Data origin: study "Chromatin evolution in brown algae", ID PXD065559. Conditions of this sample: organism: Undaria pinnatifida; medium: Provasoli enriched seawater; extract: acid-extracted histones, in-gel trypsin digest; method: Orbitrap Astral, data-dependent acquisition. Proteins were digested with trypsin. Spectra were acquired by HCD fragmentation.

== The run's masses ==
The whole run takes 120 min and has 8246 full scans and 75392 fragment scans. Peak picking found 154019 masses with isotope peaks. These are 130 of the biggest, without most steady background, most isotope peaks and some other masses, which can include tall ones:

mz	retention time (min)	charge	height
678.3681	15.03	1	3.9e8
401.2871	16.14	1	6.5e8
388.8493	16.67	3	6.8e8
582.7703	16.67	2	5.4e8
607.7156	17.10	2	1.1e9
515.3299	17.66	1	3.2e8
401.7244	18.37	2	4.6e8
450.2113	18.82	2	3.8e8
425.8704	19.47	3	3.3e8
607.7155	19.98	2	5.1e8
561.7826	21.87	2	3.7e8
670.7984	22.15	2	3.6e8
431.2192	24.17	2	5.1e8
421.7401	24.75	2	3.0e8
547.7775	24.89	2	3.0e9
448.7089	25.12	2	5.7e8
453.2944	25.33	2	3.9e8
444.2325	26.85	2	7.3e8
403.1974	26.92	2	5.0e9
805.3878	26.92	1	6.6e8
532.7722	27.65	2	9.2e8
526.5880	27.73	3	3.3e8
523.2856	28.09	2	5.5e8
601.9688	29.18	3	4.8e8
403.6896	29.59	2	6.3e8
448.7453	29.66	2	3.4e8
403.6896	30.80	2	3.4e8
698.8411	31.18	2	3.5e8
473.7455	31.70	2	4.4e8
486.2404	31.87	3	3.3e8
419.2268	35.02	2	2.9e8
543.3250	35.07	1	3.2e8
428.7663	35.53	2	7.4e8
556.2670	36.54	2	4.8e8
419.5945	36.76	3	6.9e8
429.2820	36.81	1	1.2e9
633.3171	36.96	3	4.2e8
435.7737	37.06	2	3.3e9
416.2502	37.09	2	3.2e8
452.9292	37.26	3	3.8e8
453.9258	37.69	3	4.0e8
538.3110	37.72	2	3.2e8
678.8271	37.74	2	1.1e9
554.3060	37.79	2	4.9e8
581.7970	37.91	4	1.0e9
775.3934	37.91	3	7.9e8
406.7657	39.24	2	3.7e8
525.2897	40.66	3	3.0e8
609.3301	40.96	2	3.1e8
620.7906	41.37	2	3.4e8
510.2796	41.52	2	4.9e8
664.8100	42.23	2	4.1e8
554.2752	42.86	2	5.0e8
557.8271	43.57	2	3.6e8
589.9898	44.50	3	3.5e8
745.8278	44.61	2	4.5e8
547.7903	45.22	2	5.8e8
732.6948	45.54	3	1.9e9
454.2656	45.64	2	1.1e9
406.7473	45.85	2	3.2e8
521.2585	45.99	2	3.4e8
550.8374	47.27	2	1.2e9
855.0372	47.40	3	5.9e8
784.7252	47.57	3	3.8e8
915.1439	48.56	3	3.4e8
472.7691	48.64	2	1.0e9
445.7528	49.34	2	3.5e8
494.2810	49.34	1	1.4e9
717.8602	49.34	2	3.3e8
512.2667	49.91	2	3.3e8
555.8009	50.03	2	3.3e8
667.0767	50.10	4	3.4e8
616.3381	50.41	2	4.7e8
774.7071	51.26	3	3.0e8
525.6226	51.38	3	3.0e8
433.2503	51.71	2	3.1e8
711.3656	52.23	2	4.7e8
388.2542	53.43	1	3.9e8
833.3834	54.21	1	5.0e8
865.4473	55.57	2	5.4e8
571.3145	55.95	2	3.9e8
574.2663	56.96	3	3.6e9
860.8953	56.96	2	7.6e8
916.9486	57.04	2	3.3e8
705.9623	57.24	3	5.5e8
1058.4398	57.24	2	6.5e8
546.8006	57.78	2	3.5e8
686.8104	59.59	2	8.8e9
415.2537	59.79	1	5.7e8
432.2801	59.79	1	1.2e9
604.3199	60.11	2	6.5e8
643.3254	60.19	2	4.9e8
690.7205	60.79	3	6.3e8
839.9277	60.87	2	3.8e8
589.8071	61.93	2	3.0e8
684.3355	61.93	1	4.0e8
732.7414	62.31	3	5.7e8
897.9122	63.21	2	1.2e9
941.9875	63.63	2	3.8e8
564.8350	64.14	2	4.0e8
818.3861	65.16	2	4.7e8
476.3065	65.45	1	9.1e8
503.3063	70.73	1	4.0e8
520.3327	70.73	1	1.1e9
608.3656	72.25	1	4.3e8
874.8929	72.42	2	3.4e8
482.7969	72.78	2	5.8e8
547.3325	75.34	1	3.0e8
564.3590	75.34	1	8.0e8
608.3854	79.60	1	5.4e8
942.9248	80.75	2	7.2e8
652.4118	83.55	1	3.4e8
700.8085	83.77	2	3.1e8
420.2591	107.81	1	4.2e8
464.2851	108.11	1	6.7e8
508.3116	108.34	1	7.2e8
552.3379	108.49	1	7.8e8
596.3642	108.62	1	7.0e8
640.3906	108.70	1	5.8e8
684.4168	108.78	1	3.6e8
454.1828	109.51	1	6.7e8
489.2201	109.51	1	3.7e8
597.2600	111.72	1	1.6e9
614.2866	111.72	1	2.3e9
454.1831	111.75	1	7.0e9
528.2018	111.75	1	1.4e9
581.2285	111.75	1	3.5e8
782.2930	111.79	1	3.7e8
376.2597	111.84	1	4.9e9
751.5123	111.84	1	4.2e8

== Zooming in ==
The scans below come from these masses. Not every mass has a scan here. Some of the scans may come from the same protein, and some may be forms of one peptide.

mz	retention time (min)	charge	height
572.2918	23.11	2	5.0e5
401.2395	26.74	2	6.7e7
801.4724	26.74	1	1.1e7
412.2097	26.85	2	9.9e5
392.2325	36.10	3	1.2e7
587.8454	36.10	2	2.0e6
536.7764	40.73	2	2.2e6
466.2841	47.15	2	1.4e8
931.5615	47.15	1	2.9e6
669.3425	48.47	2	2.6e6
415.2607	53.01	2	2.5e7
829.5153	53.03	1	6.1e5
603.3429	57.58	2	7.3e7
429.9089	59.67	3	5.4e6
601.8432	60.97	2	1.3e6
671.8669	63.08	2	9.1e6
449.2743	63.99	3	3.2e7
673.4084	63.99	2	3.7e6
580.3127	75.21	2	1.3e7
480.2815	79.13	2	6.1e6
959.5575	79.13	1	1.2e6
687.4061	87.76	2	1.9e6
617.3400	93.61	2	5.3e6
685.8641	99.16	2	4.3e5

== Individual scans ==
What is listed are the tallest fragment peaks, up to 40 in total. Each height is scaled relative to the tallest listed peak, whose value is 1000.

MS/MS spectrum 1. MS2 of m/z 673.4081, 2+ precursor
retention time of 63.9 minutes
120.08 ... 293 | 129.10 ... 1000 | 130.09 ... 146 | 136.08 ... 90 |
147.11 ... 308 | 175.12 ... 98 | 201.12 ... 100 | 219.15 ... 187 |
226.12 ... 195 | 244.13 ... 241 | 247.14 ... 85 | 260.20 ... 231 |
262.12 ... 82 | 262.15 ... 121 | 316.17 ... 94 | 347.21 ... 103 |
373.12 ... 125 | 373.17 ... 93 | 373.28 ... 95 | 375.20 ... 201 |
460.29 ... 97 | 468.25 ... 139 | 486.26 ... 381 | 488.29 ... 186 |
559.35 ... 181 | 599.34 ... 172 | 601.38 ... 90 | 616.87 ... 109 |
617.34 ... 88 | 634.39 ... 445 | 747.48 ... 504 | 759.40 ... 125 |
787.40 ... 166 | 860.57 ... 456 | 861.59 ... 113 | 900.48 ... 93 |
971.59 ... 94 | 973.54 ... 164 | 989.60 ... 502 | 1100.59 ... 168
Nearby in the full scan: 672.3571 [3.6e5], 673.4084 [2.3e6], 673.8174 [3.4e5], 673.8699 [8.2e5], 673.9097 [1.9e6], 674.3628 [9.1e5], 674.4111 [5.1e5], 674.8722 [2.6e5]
Explained peaks:
- y1 +K, 147.11
- y2 +I, 260.20
- y3 +I, 373.28
- y6 +GGF, 634.39
- y7 +L, 747.48
- y8 +I, 860.57
- y9 +E, 989.60
- y10^2+ +K, 559.35
- y11^2+ +D, 616.87
- b4, 486.26
- b5 +I, 599.34
- b9, 973.54
- y1-H2O, 129.10
- y1-NH3, 130.09
- y9-H2O, 971.59
- b4-H2O, 468.25
- a2, 201.12
- internal DK, 244.13
- internal GGF, 262.12
- internal DKE, 373.17
- internal LGGF, 375.20
- F immonium, 120.08
Best hit: IDKEILGGFIIK, 0.99
Protein: ATP synthase CF1 subunit delta (atpD, A0A6B7II28, Scytosiphon promiscuus)

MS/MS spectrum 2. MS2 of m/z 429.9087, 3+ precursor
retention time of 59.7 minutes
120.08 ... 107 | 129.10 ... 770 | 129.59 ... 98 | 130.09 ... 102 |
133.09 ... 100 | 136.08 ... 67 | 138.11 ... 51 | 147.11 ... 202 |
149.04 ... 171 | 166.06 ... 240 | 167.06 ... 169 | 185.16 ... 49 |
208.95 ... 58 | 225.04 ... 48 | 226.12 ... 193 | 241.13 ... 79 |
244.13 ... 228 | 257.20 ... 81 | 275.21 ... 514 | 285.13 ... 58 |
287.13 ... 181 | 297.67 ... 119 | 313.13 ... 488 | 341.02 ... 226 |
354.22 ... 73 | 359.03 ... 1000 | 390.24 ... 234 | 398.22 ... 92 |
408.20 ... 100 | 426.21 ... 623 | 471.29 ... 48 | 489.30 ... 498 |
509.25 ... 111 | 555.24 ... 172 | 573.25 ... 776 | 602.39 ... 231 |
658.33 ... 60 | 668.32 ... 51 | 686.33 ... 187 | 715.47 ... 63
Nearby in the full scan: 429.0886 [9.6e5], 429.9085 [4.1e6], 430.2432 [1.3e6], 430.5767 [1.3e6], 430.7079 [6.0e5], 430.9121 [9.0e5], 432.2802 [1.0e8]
Explained peaks:
- y1 +K, 147.11
- y2 +K, 275.21
- y2^2+, 138.11
- y3 +D, 390.24
- y4 +V, 489.30
- y5 +L, 602.39
- y6 +L, 715.47
- b1 +[+27.9949]-H, 166.06
- b2 +F, 313.13
- b3 +L, 426.21
- b4 +M[+15.9949], 573.25
- b4^2+, 287.13
- b5 +L, 686.33
- y1-H2O, 129.10
- y1-NH3, 130.09
- y2-H2O, 257.20
- y2-NH3^2+, 129.59
- y4-H2O, 471.29
- b3-H2O, 408.20
- b4-CH4SO, 509.25
- b4-H2O, 555.24
- b5-H2O, 668.32
- a2, 285.13
- a3, 398.22
- a5, 658.33
- internal DK, 244.13
- F immonium, 120.08
Best hit: [+27.9949]-HFLM[+15.9949]LLVDKK, 0.90
Protein: ATP synthase CF1 subunit delta (atpD, A0A6B7II28, Scytosiphon promiscuus)

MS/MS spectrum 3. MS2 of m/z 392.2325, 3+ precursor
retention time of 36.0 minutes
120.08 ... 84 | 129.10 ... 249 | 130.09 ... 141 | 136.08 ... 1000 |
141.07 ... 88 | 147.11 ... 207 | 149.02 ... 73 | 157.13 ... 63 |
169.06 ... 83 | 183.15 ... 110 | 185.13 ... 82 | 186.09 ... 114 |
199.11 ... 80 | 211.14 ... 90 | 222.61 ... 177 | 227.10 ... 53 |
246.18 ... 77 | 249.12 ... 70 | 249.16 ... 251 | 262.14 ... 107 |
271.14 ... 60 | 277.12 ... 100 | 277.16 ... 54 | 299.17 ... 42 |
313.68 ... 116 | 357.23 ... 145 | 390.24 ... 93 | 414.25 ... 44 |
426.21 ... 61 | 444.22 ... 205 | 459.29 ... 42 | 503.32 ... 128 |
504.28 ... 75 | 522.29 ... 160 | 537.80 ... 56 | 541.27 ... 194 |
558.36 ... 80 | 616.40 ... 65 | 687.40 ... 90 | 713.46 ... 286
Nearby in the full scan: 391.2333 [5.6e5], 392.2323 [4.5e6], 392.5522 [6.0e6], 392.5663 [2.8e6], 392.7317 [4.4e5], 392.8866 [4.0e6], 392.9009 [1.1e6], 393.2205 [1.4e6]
Explained peaks:
- y1 +K, 147.11
- y2 +D, 262.14
- y3 +K, 390.24
- y4 +I, 503.32
- y5 +L, 616.40
- y6 +P, 713.46
- y6^2+, 357.23
- y7^2+ +N, 414.25
- b2 +YL, 277.16
- y1-H2O, 129.10
- y1-NH3, 130.09
- b4-H2O, 444.22
- b5-H2O, 541.27
- a2, 249.16
- internal LA-CO, 157.13
- internal PL-CO, 183.15
- internal LA, 185.13
- internal AN, 186.09
- internal PL, 211.14
- internal LAN, 299.17
- Y immonium, 136.08
Best hit: YLANPLIKDK, 0.99
Protein: ATP synthase CF1 subunit delta (atpD, A0A6B7II28, Scytosiphon promiscuus)

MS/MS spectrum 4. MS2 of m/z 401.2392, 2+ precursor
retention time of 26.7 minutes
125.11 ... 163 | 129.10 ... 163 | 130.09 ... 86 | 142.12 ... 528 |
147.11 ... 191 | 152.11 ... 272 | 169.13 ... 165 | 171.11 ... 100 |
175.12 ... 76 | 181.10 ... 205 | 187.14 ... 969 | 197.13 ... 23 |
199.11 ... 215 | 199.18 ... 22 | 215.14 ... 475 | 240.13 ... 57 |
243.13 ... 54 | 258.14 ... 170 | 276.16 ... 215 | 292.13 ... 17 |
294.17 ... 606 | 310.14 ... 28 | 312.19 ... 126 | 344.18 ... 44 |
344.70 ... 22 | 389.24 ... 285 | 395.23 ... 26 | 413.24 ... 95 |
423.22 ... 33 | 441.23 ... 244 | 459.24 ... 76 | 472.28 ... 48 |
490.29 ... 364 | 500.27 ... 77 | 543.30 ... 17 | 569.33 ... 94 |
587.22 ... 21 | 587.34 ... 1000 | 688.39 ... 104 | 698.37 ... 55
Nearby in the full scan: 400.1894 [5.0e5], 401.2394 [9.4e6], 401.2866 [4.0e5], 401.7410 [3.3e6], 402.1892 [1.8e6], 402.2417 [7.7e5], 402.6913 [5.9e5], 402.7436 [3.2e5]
Explained peaks:
- y1 +K, 147.11
- y2 +E, 276.16
- y3 +L, 389.24
- y4 +T, 490.29
- y5 +P, 587.34
- y5^2+, 294.17
- y6 +T, 688.39
- y6^2+, 344.70
- b2 +LT, 215.14
- b3 +P, 312.19
- b4 +T, 413.24
- y1-H2O, 129.10
- y1-NH3, 130.09
- y2-H2O, 258.14
- y4-H2O, 472.28
- y5-H2O, 569.33
- b2-H2O, 197.13
- b4-H2O, 395.23
- a2, 187.14
- internal TP-CO, 171.11
- internal TP-H2O, 181.10
- internal TP, 199.11
- internal LE, 243.13
- internal TLE, 344.18
- internal PTLE, 441.23
Best hit: LTPTLEK, 0.99
Protein: ATP synthase CF1 subunit delta (atpD, A0A6B7II28, Scytosiphon promiscuus)

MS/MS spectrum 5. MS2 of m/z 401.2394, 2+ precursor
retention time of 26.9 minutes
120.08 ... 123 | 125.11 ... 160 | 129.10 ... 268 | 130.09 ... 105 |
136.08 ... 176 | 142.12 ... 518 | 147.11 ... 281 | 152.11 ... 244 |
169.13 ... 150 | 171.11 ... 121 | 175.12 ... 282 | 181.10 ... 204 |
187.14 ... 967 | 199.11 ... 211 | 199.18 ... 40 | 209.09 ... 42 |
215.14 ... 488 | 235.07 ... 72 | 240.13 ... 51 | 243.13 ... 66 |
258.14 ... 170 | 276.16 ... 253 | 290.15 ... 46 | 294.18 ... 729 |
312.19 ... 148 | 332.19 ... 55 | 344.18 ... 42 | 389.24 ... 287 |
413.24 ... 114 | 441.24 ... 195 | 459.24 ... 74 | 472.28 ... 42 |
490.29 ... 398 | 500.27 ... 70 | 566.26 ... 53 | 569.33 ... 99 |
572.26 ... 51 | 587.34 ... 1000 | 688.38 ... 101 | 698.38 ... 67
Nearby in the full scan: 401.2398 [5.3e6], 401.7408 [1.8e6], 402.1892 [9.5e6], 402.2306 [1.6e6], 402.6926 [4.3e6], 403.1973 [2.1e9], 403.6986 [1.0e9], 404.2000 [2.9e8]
Same precursor as scan 4 and at about the same time. Shared peaks include that scan's b4, y1, y2, y3, y4, y5, y5^2+ and y6.
Explained peaks:
- y1 +K, 147.11
- y2 +E, 276.16
- y3 +L, 389.24
- y4 +T, 490.29
- y5 +P, 587.34
- y5^2+, 294.18
- y6 +T, 688.38
- b2 +LT, 215.14
- b3 +P, 312.19
- b4 +T, 413.24
- y1-H2O, 129.10
- y1-NH3, 130.09
- y2-H2O, 258.14
- y4-H2O, 472.28
- y5-H2O, 569.33
- a2, 187.14
- internal TP-CO, 171.11
- internal TP-H2O, 181.10
- internal TP, 199.11
- internal LE, 243.13
- internal TLE, 344.18
- internal PTLE, 441.24
Best hit: LTPTLEK, 0.99
Protein: ATP synthase CF1 subunit delta (atpD, A0A6B7II28, Scytosiphon promiscuus)

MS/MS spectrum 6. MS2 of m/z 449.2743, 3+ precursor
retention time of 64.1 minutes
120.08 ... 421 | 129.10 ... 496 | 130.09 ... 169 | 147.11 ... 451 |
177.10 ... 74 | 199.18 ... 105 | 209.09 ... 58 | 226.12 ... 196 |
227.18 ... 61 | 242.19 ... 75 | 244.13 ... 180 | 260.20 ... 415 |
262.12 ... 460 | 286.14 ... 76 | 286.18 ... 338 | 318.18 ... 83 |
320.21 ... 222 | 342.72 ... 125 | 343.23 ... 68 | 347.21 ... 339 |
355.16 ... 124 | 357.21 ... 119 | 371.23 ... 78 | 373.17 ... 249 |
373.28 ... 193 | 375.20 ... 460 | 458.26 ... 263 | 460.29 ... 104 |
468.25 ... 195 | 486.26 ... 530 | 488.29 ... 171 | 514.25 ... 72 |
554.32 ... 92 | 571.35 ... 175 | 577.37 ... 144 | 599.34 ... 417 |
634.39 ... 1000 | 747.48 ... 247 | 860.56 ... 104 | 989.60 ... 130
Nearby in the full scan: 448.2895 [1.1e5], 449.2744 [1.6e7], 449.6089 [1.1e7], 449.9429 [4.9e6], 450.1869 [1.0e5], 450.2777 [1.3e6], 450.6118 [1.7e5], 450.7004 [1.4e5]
Same neutral mass as scan 1, at another charge and at about the same time. Shared peaks include that scan's b5, y1, y2, y3, y6, y7, y8 and y9.
Explained peaks:
- y1 +K, 147.11
- y2 +I, 260.20
- y3 +I, 373.28
- y5 +GF, 577.37
- y6 +G, 634.39
- y7 +L, 747.48
- y8 +I, 860.56
- y9 +E, 989.60
- b3 +IDK, 357.21
- b4 +E, 486.26
- b5 +I, 599.34
- y1-H2O, 129.10
- y1-NH3, 130.09
- y2-H2O, 242.19
- b4-H2O, 468.25
- a4, 458.26
- a5, 571.35
- internal IL-CO, 199.18
- internal IL, 227.18
- internal DK, 244.13
- internal GGF, 262.12
- internal GFI, 318.18
- internal DKE-H2O, 355.16
- internal KEI, 371.23
- internal DKE, 373.17
- internal LGGF, 375.20
- F immonium, 120.08
Best hit: IDKEILGGFIIK, 0.99
Protein: ATP synthase CF1 subunit delta (atpD, A0A6B7II28, Scytosiphon promiscuus)

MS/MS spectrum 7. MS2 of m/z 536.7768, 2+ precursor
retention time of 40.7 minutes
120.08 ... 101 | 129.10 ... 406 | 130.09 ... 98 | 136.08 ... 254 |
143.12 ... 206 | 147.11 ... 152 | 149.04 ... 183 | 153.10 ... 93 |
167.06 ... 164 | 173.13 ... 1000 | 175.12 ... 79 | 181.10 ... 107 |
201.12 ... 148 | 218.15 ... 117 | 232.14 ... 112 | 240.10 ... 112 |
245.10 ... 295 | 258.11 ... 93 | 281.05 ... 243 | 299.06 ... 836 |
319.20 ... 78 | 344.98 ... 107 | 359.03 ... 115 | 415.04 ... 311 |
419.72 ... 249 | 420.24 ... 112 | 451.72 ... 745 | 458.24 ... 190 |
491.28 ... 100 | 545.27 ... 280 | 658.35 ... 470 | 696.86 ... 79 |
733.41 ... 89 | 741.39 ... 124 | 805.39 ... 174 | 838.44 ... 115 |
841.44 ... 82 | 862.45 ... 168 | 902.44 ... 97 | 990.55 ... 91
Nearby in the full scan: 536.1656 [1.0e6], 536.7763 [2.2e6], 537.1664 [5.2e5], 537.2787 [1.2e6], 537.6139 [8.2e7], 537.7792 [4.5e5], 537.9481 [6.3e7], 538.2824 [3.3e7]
Explained peaks:
- y1 +R, 175.12
- y2 +G, 232.14
- y4 +PE, 458.24
- y5 +S, 545.27
- y6 +L, 658.35
- y7 +M[+15.9949], 805.39
- y8 +P, 902.44
- y8^2+, 451.72
- y7-CH4SO, 741.39
- y8-CH4SO, 838.44
- y8-CH4SO^2+, 419.72
- b2-H2O, 153.10
- a2, 143.12
Best hit: GIPM[+15.9949]LSPEGR, 0.99
Protein: 15-cis-phytoene synthase (PSY, A0A2D2AH06, Undaria pinnatifida)

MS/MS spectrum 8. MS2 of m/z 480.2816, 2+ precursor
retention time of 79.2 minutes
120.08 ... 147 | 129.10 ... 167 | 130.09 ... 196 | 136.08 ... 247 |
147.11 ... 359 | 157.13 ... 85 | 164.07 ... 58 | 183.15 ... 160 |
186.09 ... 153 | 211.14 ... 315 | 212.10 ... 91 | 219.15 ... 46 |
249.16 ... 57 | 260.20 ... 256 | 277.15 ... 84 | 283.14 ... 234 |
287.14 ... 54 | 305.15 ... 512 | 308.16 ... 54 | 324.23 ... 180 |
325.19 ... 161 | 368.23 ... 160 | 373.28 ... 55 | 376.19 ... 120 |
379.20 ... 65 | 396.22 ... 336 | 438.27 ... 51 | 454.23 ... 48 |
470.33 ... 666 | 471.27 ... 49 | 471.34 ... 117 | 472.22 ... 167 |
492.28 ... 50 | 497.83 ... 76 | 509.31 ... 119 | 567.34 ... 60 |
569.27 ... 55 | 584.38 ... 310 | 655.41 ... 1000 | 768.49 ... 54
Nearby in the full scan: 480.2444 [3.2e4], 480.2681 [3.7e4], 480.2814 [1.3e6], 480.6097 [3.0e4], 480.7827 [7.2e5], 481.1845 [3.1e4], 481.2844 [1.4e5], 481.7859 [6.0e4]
Explained peaks:
- y1 +K, 147.11
- y2 +I, 260.20
- y3 +L, 373.28
- y4 +P, 470.33
- y5 +N, 584.38
- y6 +A, 655.41
- y7 +L, 768.49
- b2 +[+27.9949]-YL, 305.15
- b3 +A, 376.19
- y1-H2O, 129.10
- y1-NH3, 130.09
- y5-NH3, 567.34
- b2-H2O, 287.14
- b4-H2O, 472.22
- b5-H2O, 569.27
- a1, 164.07
- a2, 277.15
- precursor-H2O^2+, 471.27
- internal PL-CO, 183.15
- internal AN, 186.09
- internal PL, 211.14
- internal NP, 212.10
- internal ANP, 283.14
- internal PLI, 324.23
- internal NPL, 325.19
- internal LANP, 396.22
- internal NPLI, 438.27
- Y immonium, 136.08
Best hit: [+27.9949]-YLANPLIK, 0.85 / other, 0.15
Protein: ATP synthase CF1 subunit delta (atpD, A0A6B7II28, Scytosiphon promiscuus)

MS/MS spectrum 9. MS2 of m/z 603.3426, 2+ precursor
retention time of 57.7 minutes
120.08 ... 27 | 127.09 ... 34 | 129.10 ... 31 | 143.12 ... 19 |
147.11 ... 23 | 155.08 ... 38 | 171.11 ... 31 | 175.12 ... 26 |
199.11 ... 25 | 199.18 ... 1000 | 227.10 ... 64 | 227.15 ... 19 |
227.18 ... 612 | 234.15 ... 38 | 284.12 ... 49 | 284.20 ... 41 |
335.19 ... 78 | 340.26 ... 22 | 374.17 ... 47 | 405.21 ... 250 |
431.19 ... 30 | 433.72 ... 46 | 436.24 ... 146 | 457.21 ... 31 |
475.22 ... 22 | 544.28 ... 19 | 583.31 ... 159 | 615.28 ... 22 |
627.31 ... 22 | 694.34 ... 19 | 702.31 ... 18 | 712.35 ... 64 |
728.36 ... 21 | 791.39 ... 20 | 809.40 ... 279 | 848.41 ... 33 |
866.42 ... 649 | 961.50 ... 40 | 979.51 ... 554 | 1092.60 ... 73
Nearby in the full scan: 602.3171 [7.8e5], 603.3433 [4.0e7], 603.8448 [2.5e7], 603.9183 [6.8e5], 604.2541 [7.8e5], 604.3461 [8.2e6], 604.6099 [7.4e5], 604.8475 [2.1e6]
Explained peaks:
- y1 +K, 147.11
- y2 +S, 234.15
- y3 +T, 335.19
- y4 +T, 436.24
- y5 +F, 583.31
- y6 +E, 712.35
- y7 +P, 809.40
- y7^2+, 405.21
- y8 +G, 866.42
- y8^2+, 433.72
- y9 +L, 979.51
- y10 +L, 1092.60
- b2 +IL, 227.18
- b3 +L, 340.26
- y1-H2O, 129.10
- y6-H2O, 694.34
- y7-H2O, 791.39
- y8-H2O, 848.41
- y9-H2O, 961.50
- a2, 199.18
- internal GP-CO, 127.09
- internal LG-CO, 143.12
- internal GP, 155.08
- internal LG, 171.11
- internal PE-CO, 199.11
- internal PE, 227.10
- internal GPE, 284.12
- internal LLG, 284.20
- internal PEF, 374.17
- internal GPEF, 431.19
- internal PEFT, 475.22
- F immonium, 120.08
Best hit: ILLGPEFTTSK, 0.99
Protein: ATP synthase CF1 subunit delta (atpD, A0A6B7II28, Scytosiphon promiscuus)

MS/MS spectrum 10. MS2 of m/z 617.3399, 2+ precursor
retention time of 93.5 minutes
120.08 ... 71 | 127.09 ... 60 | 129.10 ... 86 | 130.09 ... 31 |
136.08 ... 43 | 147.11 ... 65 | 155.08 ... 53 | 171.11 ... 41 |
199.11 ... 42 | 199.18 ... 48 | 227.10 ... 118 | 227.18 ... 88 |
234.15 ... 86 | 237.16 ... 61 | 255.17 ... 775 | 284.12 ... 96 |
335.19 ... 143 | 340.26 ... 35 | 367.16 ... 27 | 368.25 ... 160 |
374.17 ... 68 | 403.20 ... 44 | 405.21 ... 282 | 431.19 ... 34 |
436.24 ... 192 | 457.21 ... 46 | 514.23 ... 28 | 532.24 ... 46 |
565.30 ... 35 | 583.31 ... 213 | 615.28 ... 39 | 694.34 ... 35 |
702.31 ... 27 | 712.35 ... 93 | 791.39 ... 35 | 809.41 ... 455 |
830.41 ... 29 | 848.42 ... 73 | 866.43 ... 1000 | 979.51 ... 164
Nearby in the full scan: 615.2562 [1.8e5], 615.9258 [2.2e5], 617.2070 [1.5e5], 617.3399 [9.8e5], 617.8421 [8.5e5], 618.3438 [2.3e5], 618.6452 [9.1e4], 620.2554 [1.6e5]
Relative to scan 9, this peptide measures about 27.99 Da heavier. The peaks in common include scan 9's y3, y4, y5, y6, y7, y7^2+, y8 and y9. Shifted by that mass: that scan's b2 to 255.17, b3 to 368.25.
Explained peaks:
- y1 +K, 147.11
- y2 +S, 234.15
- y3 +T, 335.19
- y4 +T, 436.24
- y5 +F, 583.31
- y6 +E, 712.35
- y7 +P, 809.41
- y7^2+, 405.21
- y8 +G, 866.43
- y9 +L, 979.51
- b2 +[+27.9949]-IL, 255.17
- b3 +L, 368.25
- y1-H2O, 129.10
- y1-NH3, 130.09
- y5-H2O, 565.30
- y6-H2O, 694.34
- y7-H2O, 791.39
- y8-H2O, 848.42
- b2-H2O, 237.16
- a2, 227.18
- a3, 340.26
- internal GP-CO, 127.09
- internal GP, 155.08
- internal LG, 171.11
- internal PE-CO, 199.11
- internal PE, 227.10
- internal GPE, 284.12
- internal PEF, 374.17
- internal GPEF, 431.19
- F immonium, 120.08
Best hit: [+27.9949]-ILLGPEFTTSK, 0.85 / other, 0.15
Protein: ATP synthase CF1 subunit delta (atpD, A0A6B7II28, Scytosiphon promiscuus)

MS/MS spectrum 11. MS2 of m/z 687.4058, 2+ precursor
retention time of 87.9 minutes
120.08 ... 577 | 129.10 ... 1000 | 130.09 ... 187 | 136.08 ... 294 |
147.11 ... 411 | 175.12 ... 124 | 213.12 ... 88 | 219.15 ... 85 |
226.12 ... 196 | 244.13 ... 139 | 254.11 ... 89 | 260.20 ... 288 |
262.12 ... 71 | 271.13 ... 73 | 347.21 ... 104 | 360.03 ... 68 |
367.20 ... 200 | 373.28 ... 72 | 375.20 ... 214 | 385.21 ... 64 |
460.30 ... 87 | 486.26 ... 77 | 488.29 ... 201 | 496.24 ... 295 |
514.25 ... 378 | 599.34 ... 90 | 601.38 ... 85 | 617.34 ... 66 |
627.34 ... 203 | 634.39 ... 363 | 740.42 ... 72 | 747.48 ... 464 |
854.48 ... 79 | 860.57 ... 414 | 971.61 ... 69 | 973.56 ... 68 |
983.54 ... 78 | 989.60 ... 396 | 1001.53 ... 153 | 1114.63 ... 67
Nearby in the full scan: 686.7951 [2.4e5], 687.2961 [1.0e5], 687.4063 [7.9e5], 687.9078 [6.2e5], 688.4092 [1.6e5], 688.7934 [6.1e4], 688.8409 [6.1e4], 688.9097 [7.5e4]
Against scan 1, this peptide measures about 28.00 Da heavier. Shared peaks include that scan's y1, y2, y3, y6, y7, y8 and y9. Moved by the same mass: that scan's b4 to 514.25, b5 to 627.34, b9 to 1001.53.
Explained peaks:
- y1 +K, 147.11
- y2 +I, 260.20
- y3 +I, 373.28
- y6 +GGF, 634.39
- y7 +L, 747.48
- y8 +I, 860.57
- y9 +E, 989.60
- b3 +[+27.9949]-IDK, 385.21
- b4 +E, 514.25
- b5 +I, 627.34
- b6 +L, 740.42
- b9 +GGF, 1001.53
- y1-H2O, 129.10
- y1-NH3, 130.09
- y9-H2O, 971.61
- b3-H2O, 367.20
- b4-H2O, 496.24
- a4, 486.26
- a5, 599.34
- internal DK, 244.13
- internal GGF, 262.12
- internal LGGF, 375.20
- F immonium, 120.08
Best hit: [+27.9949]-IDKEILGGFIIK, 0.90
Protein: ATP synthase CF1 subunit delta (atpD, A0A6B7II28, Scytosiphon promiscuus)

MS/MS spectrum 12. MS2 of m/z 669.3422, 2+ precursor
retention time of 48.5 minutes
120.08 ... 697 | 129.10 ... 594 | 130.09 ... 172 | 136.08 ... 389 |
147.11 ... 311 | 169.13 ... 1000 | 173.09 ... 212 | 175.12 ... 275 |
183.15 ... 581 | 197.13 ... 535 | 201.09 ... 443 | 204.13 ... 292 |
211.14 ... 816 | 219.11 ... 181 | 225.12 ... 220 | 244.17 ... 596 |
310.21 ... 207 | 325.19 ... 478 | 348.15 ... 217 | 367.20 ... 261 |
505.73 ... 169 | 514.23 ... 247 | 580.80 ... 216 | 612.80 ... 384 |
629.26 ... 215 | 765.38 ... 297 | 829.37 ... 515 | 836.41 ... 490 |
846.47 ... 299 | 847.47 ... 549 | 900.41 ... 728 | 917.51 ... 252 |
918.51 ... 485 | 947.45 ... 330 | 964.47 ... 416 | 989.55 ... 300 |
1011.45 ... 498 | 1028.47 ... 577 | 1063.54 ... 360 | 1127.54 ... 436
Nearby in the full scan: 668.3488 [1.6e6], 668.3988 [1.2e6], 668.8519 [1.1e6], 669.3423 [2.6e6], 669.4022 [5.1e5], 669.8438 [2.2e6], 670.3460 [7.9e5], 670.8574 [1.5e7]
Explained peaks:
- y1 +K, 147.11
- y2 +G, 204.13
- y3 +Y, 367.20
- y4 +M[+15.9949], 514.23
- y5 +D, 629.26
- y7 +SL, 829.37
- y8 +A, 900.41
- y9 +Q, 1028.47
- y10 +V, 1127.54
- y11^2+ +P, 612.80
- b2 +LP, 211.14
- b3 +V, 310.21
- y1-H2O, 129.10
- y1-NH3, 130.09
- y7-CH4SO, 765.38
- y8-CH4SO, 836.41
- y9-CH4SO, 964.47
- y9-NH3, 1011.45
- y9-H2O^2+, 505.73
- y10-CH4SO, 1063.54
- y11-CH4SO^2+, 580.80
- a2, 183.15
- internal PV-CO, 169.13
- internal PV, 197.13
- internal PVQ, 325.19
- Y immonium, 136.08
Best hit: LPVQASLDM[+15.9949]YGK, 0.99
Protein: 15-cis-phytoene synthase (PSY, A0A2D2AH06, Undaria pinnatifida)

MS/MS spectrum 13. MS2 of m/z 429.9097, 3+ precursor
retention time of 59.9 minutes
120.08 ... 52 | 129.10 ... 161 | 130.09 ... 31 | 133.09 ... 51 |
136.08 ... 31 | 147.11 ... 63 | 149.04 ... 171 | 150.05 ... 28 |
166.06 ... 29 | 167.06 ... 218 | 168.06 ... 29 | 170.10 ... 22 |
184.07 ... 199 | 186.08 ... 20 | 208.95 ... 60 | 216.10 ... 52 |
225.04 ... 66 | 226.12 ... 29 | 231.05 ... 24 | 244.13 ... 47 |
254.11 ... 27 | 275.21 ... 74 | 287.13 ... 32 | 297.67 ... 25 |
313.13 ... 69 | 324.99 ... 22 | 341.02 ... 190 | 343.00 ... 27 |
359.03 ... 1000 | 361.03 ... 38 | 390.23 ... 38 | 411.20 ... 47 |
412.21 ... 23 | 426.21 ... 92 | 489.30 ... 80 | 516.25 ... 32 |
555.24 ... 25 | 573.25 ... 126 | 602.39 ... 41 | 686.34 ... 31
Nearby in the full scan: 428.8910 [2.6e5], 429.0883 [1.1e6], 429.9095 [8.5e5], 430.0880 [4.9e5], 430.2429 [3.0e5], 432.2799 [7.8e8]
The same precursor as scan 2 and at about the same time. The peaks in common include that scan's b4, b4^2+, b5, y1, y2, y3, y4 and y5.
Explained peaks:
- y1 +K, 147.11
- y2 +K, 275.21
- y3 +D, 390.23
- y4 +V, 489.30
- y5 +L, 602.39
- b1 +[+27.9949]-H, 166.06
- b2 +F, 313.13
- b3 +L, 426.21
- b4 +M[+15.9949], 573.25
- b4^2+, 287.13
- b5 +L, 686.34
- y1-H2O, 129.10
- y1-NH3, 130.09
- b4-H2O, 555.24
- F immonium, 120.08
Best hit: [+27.9949]-HFLM[+15.9949]LLVDKK, 0.90
Protein: ATP synthase CF1 subunit delta (atpD, A0A6B7II28, Scytosiphon promiscuus)

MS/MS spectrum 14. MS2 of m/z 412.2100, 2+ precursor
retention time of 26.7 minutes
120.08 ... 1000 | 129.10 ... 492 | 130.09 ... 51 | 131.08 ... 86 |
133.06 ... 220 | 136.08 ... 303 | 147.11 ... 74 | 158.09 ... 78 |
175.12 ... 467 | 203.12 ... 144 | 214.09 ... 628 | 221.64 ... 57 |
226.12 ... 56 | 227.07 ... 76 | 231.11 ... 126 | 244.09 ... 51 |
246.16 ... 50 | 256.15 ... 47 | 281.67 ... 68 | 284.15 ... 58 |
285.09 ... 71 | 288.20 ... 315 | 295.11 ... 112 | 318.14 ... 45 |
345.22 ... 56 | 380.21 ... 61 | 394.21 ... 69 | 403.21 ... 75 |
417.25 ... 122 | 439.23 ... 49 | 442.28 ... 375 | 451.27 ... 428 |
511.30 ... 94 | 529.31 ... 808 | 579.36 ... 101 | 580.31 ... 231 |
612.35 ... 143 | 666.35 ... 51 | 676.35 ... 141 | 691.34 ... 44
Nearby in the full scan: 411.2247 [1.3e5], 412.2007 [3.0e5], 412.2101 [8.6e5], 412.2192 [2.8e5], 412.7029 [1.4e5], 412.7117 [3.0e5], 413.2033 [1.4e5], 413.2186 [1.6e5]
Explained peaks:
- y1 +R, 175.12
- y2 +A, 246.16
- y3 +V, 345.22
- y4 +P, 442.28
- y4^2+, 221.64
- y5 +S, 529.31
- y6 +M[+15.9949], 676.35
- b2 +FM[+15.9949], 295.11
- y1-NH3, 158.09
- y5-H2O, 511.30
- y5-H2O^2+, 256.15
- y6-CH4SO, 612.35
- b2-CH4SO, 231.11
- b3-CH4SO, 318.14
- precursor-CH4SO^2+, 380.21
- F immonium, 120.08
Best hit: FM[+15.9949]SPVAR, 0.98
Protein: 15-cis-phytoene synthase (PSY, A0A2D2AH06, Undaria pinnatifida)

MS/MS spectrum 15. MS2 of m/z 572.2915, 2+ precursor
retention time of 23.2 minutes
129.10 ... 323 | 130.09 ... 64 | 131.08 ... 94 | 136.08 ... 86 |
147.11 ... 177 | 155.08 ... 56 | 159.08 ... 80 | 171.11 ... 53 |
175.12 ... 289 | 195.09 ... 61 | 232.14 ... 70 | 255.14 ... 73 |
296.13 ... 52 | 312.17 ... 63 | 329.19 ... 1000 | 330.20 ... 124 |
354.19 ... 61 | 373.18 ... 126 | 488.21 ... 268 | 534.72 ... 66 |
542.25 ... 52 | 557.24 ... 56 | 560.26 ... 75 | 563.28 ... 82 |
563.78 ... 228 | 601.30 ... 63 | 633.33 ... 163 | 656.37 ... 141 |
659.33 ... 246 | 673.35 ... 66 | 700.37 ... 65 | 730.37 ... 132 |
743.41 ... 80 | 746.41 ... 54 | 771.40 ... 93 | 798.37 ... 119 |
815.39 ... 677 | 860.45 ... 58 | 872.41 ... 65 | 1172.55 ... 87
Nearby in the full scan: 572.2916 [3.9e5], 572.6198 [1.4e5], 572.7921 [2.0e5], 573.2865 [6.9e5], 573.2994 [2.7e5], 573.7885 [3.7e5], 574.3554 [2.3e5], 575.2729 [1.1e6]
Explained peaks:
- y1 +R, 175.12
- y3 +GP, 329.19
- y6 +IVD, 656.37
- y7 +D, 771.40
- b3 +RTD, 373.18
- b4 +D, 488.21
- b5 +I, 601.30
- b6 +V, 700.37
- b7 +D, 815.39
- b8 +G, 872.41
- y2-NH3, 255.14
- y3-NH3, 312.17
- b7-NH3, 798.37
- precursor-H2O^2+, 563.28
- precursor-NH3^2+, 563.78
- internal GP, 155.08
Best hit: RTDDIVDGPR, 0.99
Protein: 15-cis-phytoene synthase (PSY, A0A2D2AH06, Undaria pinnatifida)

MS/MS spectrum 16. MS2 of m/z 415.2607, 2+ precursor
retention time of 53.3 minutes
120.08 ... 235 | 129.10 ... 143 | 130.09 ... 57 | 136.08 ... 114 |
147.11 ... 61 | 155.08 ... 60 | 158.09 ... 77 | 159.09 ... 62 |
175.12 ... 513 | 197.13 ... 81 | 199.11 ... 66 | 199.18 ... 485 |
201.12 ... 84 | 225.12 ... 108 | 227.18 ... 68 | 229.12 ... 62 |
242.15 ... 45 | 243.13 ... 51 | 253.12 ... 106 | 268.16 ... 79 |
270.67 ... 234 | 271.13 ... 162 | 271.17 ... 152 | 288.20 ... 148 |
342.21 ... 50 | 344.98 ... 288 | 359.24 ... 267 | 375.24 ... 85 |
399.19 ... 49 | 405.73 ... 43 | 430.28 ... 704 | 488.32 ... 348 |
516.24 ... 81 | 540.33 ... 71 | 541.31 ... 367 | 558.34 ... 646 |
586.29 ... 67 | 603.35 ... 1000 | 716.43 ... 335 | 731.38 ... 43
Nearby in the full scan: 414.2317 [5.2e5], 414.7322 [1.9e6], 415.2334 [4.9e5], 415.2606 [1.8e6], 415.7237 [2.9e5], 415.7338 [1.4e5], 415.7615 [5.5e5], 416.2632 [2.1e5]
Explained peaks:
- y1 +R, 175.12
- y2 +L, 288.20
- y3 +S, 375.24
- y4 +L, 488.32
- y5 +D, 603.35
- y6 +I, 716.43
- b2 +II, 227.18
- y1-NH3, 158.09
- y2-NH3, 271.17
- a2, 199.18
- internal LS, 201.12
- internal ID, 229.12
Best hit: IIDLSLR, 0.99
Protein: ATP synthase CF1 subunit delta (atpD, A0A6B7II28, Scytosiphon promiscuus)

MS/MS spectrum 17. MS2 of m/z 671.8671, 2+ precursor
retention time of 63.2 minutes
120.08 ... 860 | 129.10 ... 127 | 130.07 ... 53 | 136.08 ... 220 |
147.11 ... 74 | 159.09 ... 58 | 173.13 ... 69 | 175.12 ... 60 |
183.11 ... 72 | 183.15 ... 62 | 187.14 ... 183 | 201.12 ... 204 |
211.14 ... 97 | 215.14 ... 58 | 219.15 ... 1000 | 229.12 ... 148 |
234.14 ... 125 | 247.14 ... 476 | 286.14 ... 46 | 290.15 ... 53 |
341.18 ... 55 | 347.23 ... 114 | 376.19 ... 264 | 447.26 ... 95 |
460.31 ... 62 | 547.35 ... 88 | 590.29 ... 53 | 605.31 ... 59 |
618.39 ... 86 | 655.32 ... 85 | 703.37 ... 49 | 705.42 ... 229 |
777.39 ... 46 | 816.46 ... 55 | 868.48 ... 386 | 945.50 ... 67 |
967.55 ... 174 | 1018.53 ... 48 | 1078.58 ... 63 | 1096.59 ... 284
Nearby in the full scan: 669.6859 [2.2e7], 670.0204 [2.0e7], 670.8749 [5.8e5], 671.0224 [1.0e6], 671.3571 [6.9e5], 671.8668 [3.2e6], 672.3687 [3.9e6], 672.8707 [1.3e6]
Explained peaks:
- y1 +K, 147.11
- y2 +S, 234.14
- y3 +L, 347.23
- y4 +L, 460.31
- y5 +S, 547.35
- y6 +A, 618.39
- y7 +S, 705.42
- y8 +Y, 868.48
- y9 +V, 967.55
- y10 +E, 1096.59
- b2 +FV, 247.14
- b3 +E, 376.19
- y1-H2O, 129.10
- y10-H2O, 1078.58
- a2, 219.15
- internal SL-CO, 173.13
- internal SL-H2O, 183.11
- internal SL, 201.12
- internal VE, 229.12
- F immonium, 120.08
- Y immonium, 136.08
Best hit: FVEVYSASLLSK, 0.99
Protein: ATP synthase CF1 subunit delta (atpD, A0A6B7II28, Scytosiphon promiscuus)

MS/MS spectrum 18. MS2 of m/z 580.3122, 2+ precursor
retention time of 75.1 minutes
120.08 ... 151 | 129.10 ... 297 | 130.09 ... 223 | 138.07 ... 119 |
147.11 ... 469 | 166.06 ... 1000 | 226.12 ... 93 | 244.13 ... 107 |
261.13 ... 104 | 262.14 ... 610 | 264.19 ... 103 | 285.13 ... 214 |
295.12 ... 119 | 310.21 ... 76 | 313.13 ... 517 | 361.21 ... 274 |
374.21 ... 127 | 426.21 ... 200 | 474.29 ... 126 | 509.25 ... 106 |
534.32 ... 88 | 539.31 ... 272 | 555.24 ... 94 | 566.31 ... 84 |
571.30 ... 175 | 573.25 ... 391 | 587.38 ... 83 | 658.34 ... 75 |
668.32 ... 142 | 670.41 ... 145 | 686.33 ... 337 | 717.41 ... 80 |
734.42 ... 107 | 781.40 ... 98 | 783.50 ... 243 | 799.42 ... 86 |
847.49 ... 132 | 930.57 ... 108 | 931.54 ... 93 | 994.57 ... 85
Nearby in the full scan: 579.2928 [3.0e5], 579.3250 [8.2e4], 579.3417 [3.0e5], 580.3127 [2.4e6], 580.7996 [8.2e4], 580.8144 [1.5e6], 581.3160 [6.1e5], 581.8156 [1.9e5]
Compared with scan 2, this peptide measures about 128.09 Da lighter. Recurring here: scan 2's b1, b2, b3, b4, b5 and y1. Shifted by that mass: scan 2's y3 to 262.14 (y2 here), y4 to 361.21 (y3 here), y5 to 474.29 (y4 here), y6 to 587.38 (y5 here).
Explained peaks:
- y1 +K, 147.11
- y2 +D, 262.14
- y3 +V, 361.21
- y4 +L, 474.29
- y5 +L, 587.38
- y6 +M[+15.9949], 734.42
- y7 +L, 847.49
- y8 +F, 994.57
- b1 +[+27.9949]-H, 166.06
- b2 +F, 313.13
- b3 +L, 426.21
- b4 +M[+15.9949], 573.25
- b5 +L, 686.33
- b6 +L, 799.42
- y1-H2O, 129.10
- y1-NH3, 130.09
- y2-H2O, 244.13
- y6-CH4SO, 670.41
- y7-CH4SO, 783.50
- y8-CH4SO, 930.57
- b2-H2O, 295.12
- b4-CH4SO, 509.25
- b4-H2O, 555.24
- b5-H2O, 668.32
- b6-H2O, 781.40
- a1, 138.07
- a2, 285.13
- a5, 658.34
- precursor-H2O^2+, 571.30
- internal LM[+15.9949], 261.13
- internal LM[+15.9949]L, 374.21
- F immonium, 120.08
Best hit: [+27.9949]-HFLM[+15.9949]LLVDK, 0.90
Protein: ATP synthase CF1 subunit delta (atpD, A0A6B7II28, Scytosiphon promiscuus)

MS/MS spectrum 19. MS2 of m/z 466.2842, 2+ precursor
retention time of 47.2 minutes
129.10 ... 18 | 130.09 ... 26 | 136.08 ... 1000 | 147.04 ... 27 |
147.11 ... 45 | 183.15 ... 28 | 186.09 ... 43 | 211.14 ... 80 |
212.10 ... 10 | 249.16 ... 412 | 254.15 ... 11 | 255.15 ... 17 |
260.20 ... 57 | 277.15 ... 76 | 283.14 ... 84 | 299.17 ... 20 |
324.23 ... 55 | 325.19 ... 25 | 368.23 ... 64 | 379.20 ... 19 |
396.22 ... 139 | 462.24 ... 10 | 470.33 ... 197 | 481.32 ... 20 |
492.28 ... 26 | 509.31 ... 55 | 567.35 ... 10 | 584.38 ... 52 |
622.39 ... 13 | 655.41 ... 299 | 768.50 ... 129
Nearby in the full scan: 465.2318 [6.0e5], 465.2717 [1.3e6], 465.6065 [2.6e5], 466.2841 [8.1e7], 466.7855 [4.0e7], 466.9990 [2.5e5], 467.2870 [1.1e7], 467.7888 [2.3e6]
Against scan 8, this peptide measures about 27.99 Da lighter. Shared peaks include that scan's y1, y2, y4, y5, y6 and y7. Shifted by that mass: that scan's b2 to 277.15.
Explained peaks:
- y1 +K, 147.11
- y2 +I, 260.20
- y4 +PL, 470.33
- y5 +N, 584.38
- y6 +A, 655.41
- y7 +L, 768.50
- b2 +YL, 277.15
- b4 +AN, 462.24
- y1-H2O, 129.10
- y1-NH3, 130.09
- y5-NH3, 567.35
- a2, 249.16
- internal PL-CO, 183.15
- internal AN, 186.09
- internal PL, 211.14
- internal NP, 212.10
- internal ANP, 283.14
- internal LAN, 299.17
- internal PLI, 324.23
- internal NPL, 325.19
- internal LANP, 396.22
- Y immonium, 136.08
Best hit: YLANPLIK, 0.99
Protein: ATP synthase CF1 subunit delta (atpD, A0A6B7II28, Scytosiphon promiscuus)

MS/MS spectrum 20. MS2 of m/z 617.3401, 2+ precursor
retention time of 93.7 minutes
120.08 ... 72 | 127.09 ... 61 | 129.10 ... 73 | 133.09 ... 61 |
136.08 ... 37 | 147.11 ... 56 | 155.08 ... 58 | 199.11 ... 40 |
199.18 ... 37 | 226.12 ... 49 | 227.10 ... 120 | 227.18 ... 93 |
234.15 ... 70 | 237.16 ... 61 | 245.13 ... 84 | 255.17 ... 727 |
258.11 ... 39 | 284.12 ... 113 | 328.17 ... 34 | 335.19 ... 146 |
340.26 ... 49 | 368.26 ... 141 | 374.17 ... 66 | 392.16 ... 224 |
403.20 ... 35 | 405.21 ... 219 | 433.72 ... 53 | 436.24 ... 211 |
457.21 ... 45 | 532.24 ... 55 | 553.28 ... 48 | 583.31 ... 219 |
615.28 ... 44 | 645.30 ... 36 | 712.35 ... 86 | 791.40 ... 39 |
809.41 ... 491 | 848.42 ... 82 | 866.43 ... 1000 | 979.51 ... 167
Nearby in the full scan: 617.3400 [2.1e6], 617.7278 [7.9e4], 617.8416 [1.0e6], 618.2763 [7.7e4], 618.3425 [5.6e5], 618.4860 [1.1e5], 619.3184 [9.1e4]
Same precursor as scan 10 and at about the same time. The peaks in common include that scan's y3, y4, y5, y6, y7, y7^2+, y8 and y9.
Explained peaks:
- y1 +K, 147.11
- y2 +S, 234.15
- y3 +T, 335.19
- y4 +T, 436.24
- y5 +F, 583.31
- y6 +E, 712.35
- y7 +P, 809.41
- y7^2+, 405.21
- y8 +G, 866.43
- y8^2+, 433.72
- y9 +L, 979.51
- b2 +[+27.9949]-IL, 255.17
- b3 +L, 368.26
- y1-H2O, 129.10
- y7-H2O, 791.40
- y8-H2O, 848.42
- b2-H2O, 237.16
- a2, 227.18
- a3, 340.26
- internal GP-CO, 127.09
- internal GP, 155.08
- internal PE-CO, 199.11
- internal PE, 227.10
- internal GPE, 284.12
- internal PEF, 374.17
- F immonium, 120.08
Best hit: [+27.9949]-ILLGPEFTTSK, 0.85 / other, 0.15
Protein: ATP synthase CF1 subunit delta (atpD, A0A6B7II28, Scytosiphon promiscuus)

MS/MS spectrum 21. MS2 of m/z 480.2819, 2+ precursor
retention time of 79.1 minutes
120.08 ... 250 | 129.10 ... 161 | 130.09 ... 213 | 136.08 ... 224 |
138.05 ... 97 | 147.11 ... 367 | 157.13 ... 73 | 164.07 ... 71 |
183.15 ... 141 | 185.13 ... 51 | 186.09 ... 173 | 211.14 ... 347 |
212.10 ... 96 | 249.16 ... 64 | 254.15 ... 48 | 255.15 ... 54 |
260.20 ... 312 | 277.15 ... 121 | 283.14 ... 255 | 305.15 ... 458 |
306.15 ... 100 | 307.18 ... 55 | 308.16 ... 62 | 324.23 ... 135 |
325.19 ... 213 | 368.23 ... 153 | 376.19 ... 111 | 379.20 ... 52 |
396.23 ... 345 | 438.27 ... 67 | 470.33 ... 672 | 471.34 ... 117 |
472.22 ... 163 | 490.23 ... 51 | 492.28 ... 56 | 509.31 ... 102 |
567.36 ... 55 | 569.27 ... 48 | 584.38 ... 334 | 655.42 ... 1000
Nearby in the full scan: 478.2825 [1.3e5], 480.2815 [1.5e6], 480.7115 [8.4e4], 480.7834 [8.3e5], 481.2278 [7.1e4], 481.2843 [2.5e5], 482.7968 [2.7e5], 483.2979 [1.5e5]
Same precursor as scan 8 and at about the same time. Shared peaks include that scan's b2, b3, y1, y2, y4, y5 and y6.
Explained peaks:
- y1 +K, 147.11
- y2 +I, 260.20
- y4 +PL, 470.33
- y5 +N, 584.38
- y6 +A, 655.42
- b2 +[+27.9949]-YL, 305.15
- b3 +A, 376.19
- b4 +N, 490.23
- y1-H2O, 129.10
- y1-NH3, 130.09
- b4-H2O, 472.22
- a1, 164.07
- a2, 277.15
- internal LA-CO, 157.13
- internal PL-CO, 183.15
- internal LA, 185.13
- internal AN, 186.09
- internal PL, 211.14
- internal NP, 212.10
- internal ANP, 283.14
- internal PLI, 324.23
- internal NPL, 325.19
- internal LANP, 396.23
- internal NPLI, 438.27
- Y immonium, 136.08
Best hit: [+27.9949]-YLANPLIK, 0.80 / other, 0.20
Protein: ATP synthase CF1 subunit delta (atpD, A0A6B7II28, Scytosiphon promiscuus), if the peptide is right

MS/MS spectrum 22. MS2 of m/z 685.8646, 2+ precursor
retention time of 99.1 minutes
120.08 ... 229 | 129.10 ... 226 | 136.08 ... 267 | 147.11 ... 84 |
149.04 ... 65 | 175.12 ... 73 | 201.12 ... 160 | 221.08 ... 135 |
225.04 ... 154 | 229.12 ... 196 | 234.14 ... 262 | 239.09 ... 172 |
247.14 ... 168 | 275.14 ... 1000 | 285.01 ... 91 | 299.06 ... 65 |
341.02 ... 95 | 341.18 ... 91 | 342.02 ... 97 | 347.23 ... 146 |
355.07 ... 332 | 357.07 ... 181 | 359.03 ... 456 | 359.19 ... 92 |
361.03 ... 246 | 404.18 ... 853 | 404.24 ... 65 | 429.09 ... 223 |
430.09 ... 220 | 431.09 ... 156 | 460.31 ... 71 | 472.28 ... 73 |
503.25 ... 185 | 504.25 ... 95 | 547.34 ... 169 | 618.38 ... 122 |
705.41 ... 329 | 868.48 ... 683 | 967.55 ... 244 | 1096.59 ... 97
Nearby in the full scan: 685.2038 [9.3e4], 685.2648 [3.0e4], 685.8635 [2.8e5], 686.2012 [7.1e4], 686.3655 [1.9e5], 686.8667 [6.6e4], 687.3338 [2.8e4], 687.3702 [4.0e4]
Relative to scan 17, the neutral mass is about 27.99 Da heavier. Recurring here: scan 17's y3, y4, y5, y6, y7, y8, y9 and y10. Moved by the same mass: that scan's b2 to 275.14, b3 to 404.18.
Explained peaks:
- y1 +K, 147.11
- y2 +S, 234.14
- y3 +L, 347.23
- y4 +L, 460.31
- y5 +S, 547.34
- y6 +A, 618.38
- y7 +S, 705.41
- y8 +Y, 868.48
- y9 +V, 967.55
- y10 +E, 1096.59
- b2 +[+27.9949]-FV, 275.14
- b3 +E, 404.18
- b4 +V, 503.25
- y1-H2O, 129.10
- a2, 247.14
- internal SL, 201.12
- internal VE, 229.12
- internal SASL, 359.19
- F immonium, 120.08
- Y immonium, 136.08
Best hit: [+27.9949]-FVEVYSASLLSK, 0.90
Protein: ATP synthase CF1 subunit delta (atpD, A0A6B7II28, Scytosiphon promiscuus)

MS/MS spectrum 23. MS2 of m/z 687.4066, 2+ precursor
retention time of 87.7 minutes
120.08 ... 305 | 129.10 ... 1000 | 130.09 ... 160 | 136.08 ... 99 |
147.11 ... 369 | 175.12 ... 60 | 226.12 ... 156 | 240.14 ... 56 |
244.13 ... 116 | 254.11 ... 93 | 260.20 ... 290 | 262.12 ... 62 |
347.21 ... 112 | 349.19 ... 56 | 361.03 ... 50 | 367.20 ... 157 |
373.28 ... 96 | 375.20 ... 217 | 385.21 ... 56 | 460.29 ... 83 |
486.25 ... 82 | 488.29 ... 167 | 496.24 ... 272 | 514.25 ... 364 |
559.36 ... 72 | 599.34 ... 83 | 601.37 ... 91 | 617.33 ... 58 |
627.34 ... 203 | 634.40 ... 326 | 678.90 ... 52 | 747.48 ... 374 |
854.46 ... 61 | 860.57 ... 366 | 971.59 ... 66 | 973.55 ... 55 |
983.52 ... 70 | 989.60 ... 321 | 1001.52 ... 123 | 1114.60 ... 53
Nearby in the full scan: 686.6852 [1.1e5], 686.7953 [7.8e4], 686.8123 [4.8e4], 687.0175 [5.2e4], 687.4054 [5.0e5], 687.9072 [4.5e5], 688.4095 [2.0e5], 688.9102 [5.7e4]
Same precursor as scan 11 and at about the same time. Recurring here: that scan's b9, y1, y2, y3, y6, y7, y8 and y9.
Explained peaks:
- y1 +K, 147.11
- y2 +I, 260.20
- y3 +I, 373.28
- y6 +GGF, 634.40
- y7 +L, 747.48
- y8 +I, 860.57
- y9 +E, 989.60
- y10^2+ +K, 559.36
- b3 +[+27.9949]-IDK, 385.21
- b4 +E, 514.25
- b5 +I, 627.34
- b8 +LGG, 854.46
- b9 +F, 1001.52
- b10 +I, 1114.60
- y1-H2O, 129.10
- y1-NH3, 130.09
- y9-H2O, 971.59
- b3-H2O, 367.20
- b4-H2O, 496.24
- b9-H2O, 983.52
- a4, 486.25
- a5, 599.34
- precursor-NH3^2+, 678.90
- internal DK, 244.13
- internal GGF, 262.12
- internal LGGF, 375.20
- F immonium, 120.08
Best hit: [+27.9949]-IDKEILGGFIIK, 0.90
Protein: ATP synthase CF1 subunit delta (atpD, A0A6B7II28, Scytosiphon promiscuus)

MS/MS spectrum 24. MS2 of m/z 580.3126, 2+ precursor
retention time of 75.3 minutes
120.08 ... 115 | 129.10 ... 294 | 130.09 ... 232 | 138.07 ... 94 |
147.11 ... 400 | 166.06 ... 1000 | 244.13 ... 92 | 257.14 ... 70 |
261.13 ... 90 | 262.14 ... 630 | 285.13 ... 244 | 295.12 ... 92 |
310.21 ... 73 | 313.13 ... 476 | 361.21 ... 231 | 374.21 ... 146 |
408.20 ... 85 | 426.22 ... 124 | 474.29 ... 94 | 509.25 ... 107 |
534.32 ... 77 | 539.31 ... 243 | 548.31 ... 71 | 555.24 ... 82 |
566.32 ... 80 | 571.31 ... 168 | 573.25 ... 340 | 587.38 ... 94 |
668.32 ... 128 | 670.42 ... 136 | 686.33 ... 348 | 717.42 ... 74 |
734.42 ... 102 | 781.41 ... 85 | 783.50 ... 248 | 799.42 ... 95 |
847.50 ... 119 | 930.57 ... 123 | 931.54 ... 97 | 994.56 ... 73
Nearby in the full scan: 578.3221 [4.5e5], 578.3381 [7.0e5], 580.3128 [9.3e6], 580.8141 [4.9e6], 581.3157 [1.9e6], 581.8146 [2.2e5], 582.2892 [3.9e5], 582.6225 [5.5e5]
Same precursor as scan 18 and at about the same time. The peaks in common include scan 18's y1, y2, y3, y4, y5, y6, y7 and y8.
Explained peaks:
- y1 +K, 147.11
- y2 +D, 262.14
- y3 +V, 361.21
- y4 +L, 474.29
- y5 +L, 587.38
- y6 +M[+15.9949], 734.42
- y7 +L, 847.50
- y8 +F, 994.56
- b1 +[+27.9949]-H, 166.06
- b2 +F, 313.13
- b3 +L, 426.22
- b4 +M[+15.9949], 573.25
- b5 +L, 686.33
- b6 +L, 799.42
- y1-H2O, 129.10
- y1-NH3, 130.09
- y2-H2O, 244.13
- y6-CH4SO, 670.42
- y7-CH4SO, 783.50
- y8-CH4SO, 930.57
- b2-H2O, 295.12
- b3-H2O, 408.20
- b4-CH4SO, 509.25
- b4-H2O, 555.24
- b5-H2O, 668.32
- b6-H2O, 781.41
- a1, 138.07
- a2, 285.13
- precursor-CH4SO^2+, 548.31
- precursor-H2O^2+, 571.31
- internal LM[+15.9949], 261.13
- internal LM[+15.9949]L, 374.21
- F immonium, 120.08
Best hit: [+27.9949]-HFLM[+15.9949]LLVDK, 0.90
Protein: ATP synthase CF1 subunit delta (atpD, A0A6B7II28, Scytosiphon promiscuus)

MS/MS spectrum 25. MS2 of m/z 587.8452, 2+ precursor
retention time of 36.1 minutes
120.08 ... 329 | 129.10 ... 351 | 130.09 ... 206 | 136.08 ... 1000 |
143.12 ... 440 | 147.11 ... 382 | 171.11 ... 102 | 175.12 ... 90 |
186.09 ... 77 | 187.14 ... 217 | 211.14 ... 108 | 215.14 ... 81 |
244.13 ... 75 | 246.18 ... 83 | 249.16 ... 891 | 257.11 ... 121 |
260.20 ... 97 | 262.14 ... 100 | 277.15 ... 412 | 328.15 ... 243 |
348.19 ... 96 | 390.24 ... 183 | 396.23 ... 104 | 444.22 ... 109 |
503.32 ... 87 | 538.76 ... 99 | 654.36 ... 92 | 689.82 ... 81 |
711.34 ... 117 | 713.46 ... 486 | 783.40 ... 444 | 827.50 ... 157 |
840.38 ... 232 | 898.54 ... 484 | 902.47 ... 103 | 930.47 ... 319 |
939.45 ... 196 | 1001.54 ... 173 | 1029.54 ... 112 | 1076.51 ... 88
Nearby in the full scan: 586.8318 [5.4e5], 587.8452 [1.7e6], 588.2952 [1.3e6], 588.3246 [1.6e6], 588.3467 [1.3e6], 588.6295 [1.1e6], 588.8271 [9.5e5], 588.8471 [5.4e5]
The same neutral mass as scan 3, in a different charge state and at about the same time. Recurring here: scan 3's b2, y1, y2, y3, y4 and y6.
Explained peaks:
- y1 +K, 147.11
- y2 +D, 262.14
- y3 +K, 390.24
- y4 +I, 503.32
- y6 +PL, 713.46
- y7 +N, 827.50
- y8 +A, 898.54
- b2 +YL, 277.15
- b3 +A, 348.19
- y1-H2O, 129.10
- y1-NH3, 130.09
- y2-H2O, 244.13
- b4-H2O, 444.22
- b6-H2O, 654.36
- a2, 249.16
- internal AN, 186.09
- internal PL, 211.14
- internal LANP, 396.23
- Y immonium, 136.08
Best hit: YLANPLIKDK, 0.99
Protein: ATP synthase CF1 subunit delta (atpD, A0A6B7II28, Scytosiphon promiscuus)

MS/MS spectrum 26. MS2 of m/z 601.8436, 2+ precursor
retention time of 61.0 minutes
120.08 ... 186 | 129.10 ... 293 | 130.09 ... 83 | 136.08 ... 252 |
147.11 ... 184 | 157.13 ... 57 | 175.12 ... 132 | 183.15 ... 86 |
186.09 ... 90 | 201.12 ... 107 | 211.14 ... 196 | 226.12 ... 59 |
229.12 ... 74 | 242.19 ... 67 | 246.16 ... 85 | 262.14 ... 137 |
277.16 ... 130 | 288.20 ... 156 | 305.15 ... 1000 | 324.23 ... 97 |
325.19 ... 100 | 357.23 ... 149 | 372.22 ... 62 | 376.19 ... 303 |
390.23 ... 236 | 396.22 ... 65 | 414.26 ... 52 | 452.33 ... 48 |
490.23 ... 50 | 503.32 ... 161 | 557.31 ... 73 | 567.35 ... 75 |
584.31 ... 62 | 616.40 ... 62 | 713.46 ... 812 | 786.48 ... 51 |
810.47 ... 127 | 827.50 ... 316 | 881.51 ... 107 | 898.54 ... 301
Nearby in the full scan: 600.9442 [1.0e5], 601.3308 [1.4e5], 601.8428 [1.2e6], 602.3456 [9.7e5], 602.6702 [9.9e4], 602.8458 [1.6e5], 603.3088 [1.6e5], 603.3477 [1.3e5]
Relative to scan 25, this peptide measures about 28.00 Da heavier. Recurring here: that scan's y1, y2, y3, y4, y6, y7 and y8. Shifted by that mass: that scan's b2 to 305.15, b3 to 376.19.
Explained peaks:
- y1 +K, 147.11
- y2 +D, 262.14
- y3 +K, 390.23
- y4 +I, 503.32
- y6 +PL, 713.46
- y6^2+, 357.23
- y7 +N, 827.50
- y7^2+, 414.26
- y8 +A, 898.54
- b2 +[+27.9949]-YL, 305.15
- b3 +A, 376.19
- b4 +N, 490.23
- y1-H2O, 129.10
- y1-NH3, 130.09
- y3-H2O, 372.22
- y7-NH3, 810.47
- y8-NH3, 881.51
- a2, 277.16
- internal PL-CO, 183.15
- internal AN, 186.09
- internal PL, 211.14
- internal IK, 242.19
- internal PLI, 324.23
- internal NPL, 325.19
- internal LANP, 396.22
- internal PLIKD, 567.35
- Y immonium, 136.08
Best hit: [+27.9949]-YLANPLIKDK, 0.85 / other, 0.15
Protein: ATP synthase CF1 subunit delta (atpD, A0A6B7II28, Scytosiphon promiscuus)

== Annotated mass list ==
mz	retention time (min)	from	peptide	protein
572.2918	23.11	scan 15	RTDDIVDGPR	PSY
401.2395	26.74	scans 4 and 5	LTPTLEK	atpD
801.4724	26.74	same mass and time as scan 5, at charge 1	LTPTLEK	atpD
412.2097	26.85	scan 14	FM[+15.9949]SPVAR	PSY
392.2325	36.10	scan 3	YLANPLIKDK	atpD
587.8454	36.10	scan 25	YLANPLIKDK	atpD
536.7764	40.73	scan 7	GIPM[+15.9949]LSPEGR	PSY
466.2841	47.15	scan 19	YLANPLIK	atpD
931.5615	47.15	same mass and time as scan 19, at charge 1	YLANPLIK	atpD
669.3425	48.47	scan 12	LPVQASLDM[+15.9949]YGK	PSY
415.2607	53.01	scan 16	IIDLSLR	atpD
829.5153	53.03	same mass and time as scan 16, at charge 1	IIDLSLR	atpD
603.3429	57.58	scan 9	ILLGPEFTTSK	atpD
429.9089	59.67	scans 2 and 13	[+27.9949]-HFLM[+15.9949]LLVDKK	atpD
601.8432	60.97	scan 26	[+27.9949]-YLANPLIKDK	atpD
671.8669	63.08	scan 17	FVEVYSASLLSK	atpD
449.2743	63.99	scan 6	IDKEILGGFIIK	atpD
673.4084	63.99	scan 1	IDKEILGGFIIK	atpD
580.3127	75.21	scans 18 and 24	[+27.9949]-HFLM[+15.9949]LLVDK	atpD
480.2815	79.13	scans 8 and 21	[+27.9949]-YLANPLIK	atpD
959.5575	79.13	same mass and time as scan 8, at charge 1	[+27.9949]-YLANPLIK	atpD
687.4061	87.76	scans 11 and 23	[+27.9949]-IDKEILGGFIIK	atpD
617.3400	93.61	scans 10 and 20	[+27.9949]-ILLGPEFTTSK	atpD
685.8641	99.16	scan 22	[+27.9949]-FVEVYSASLLSK	atpD

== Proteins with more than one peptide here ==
- Scans 1, 2, 3, 4, 5, 6, 8, 9, 10, 11, 13, 16, 17, 18, 19, 20, 22, 23, 24, 25 and 26: 9 peptides of ATP synthase CF1 subunit delta (atpD, A0A6B7II28, Scytosiphon promiscuus). These scans cover residues 53-69, 89-98, 122-133, 145-155, 167-178 and 183-189 of its 205 residues. Scan 21 may belong here too.
- Scans 7, 12, 14 and 15: 4 peptides of 15-cis-phytoene synthase (PSY, A0A2D2AH06, Undaria pinnatifida). These scans cover residues 167-173, 185-194 and 376-397 of its 471 residues.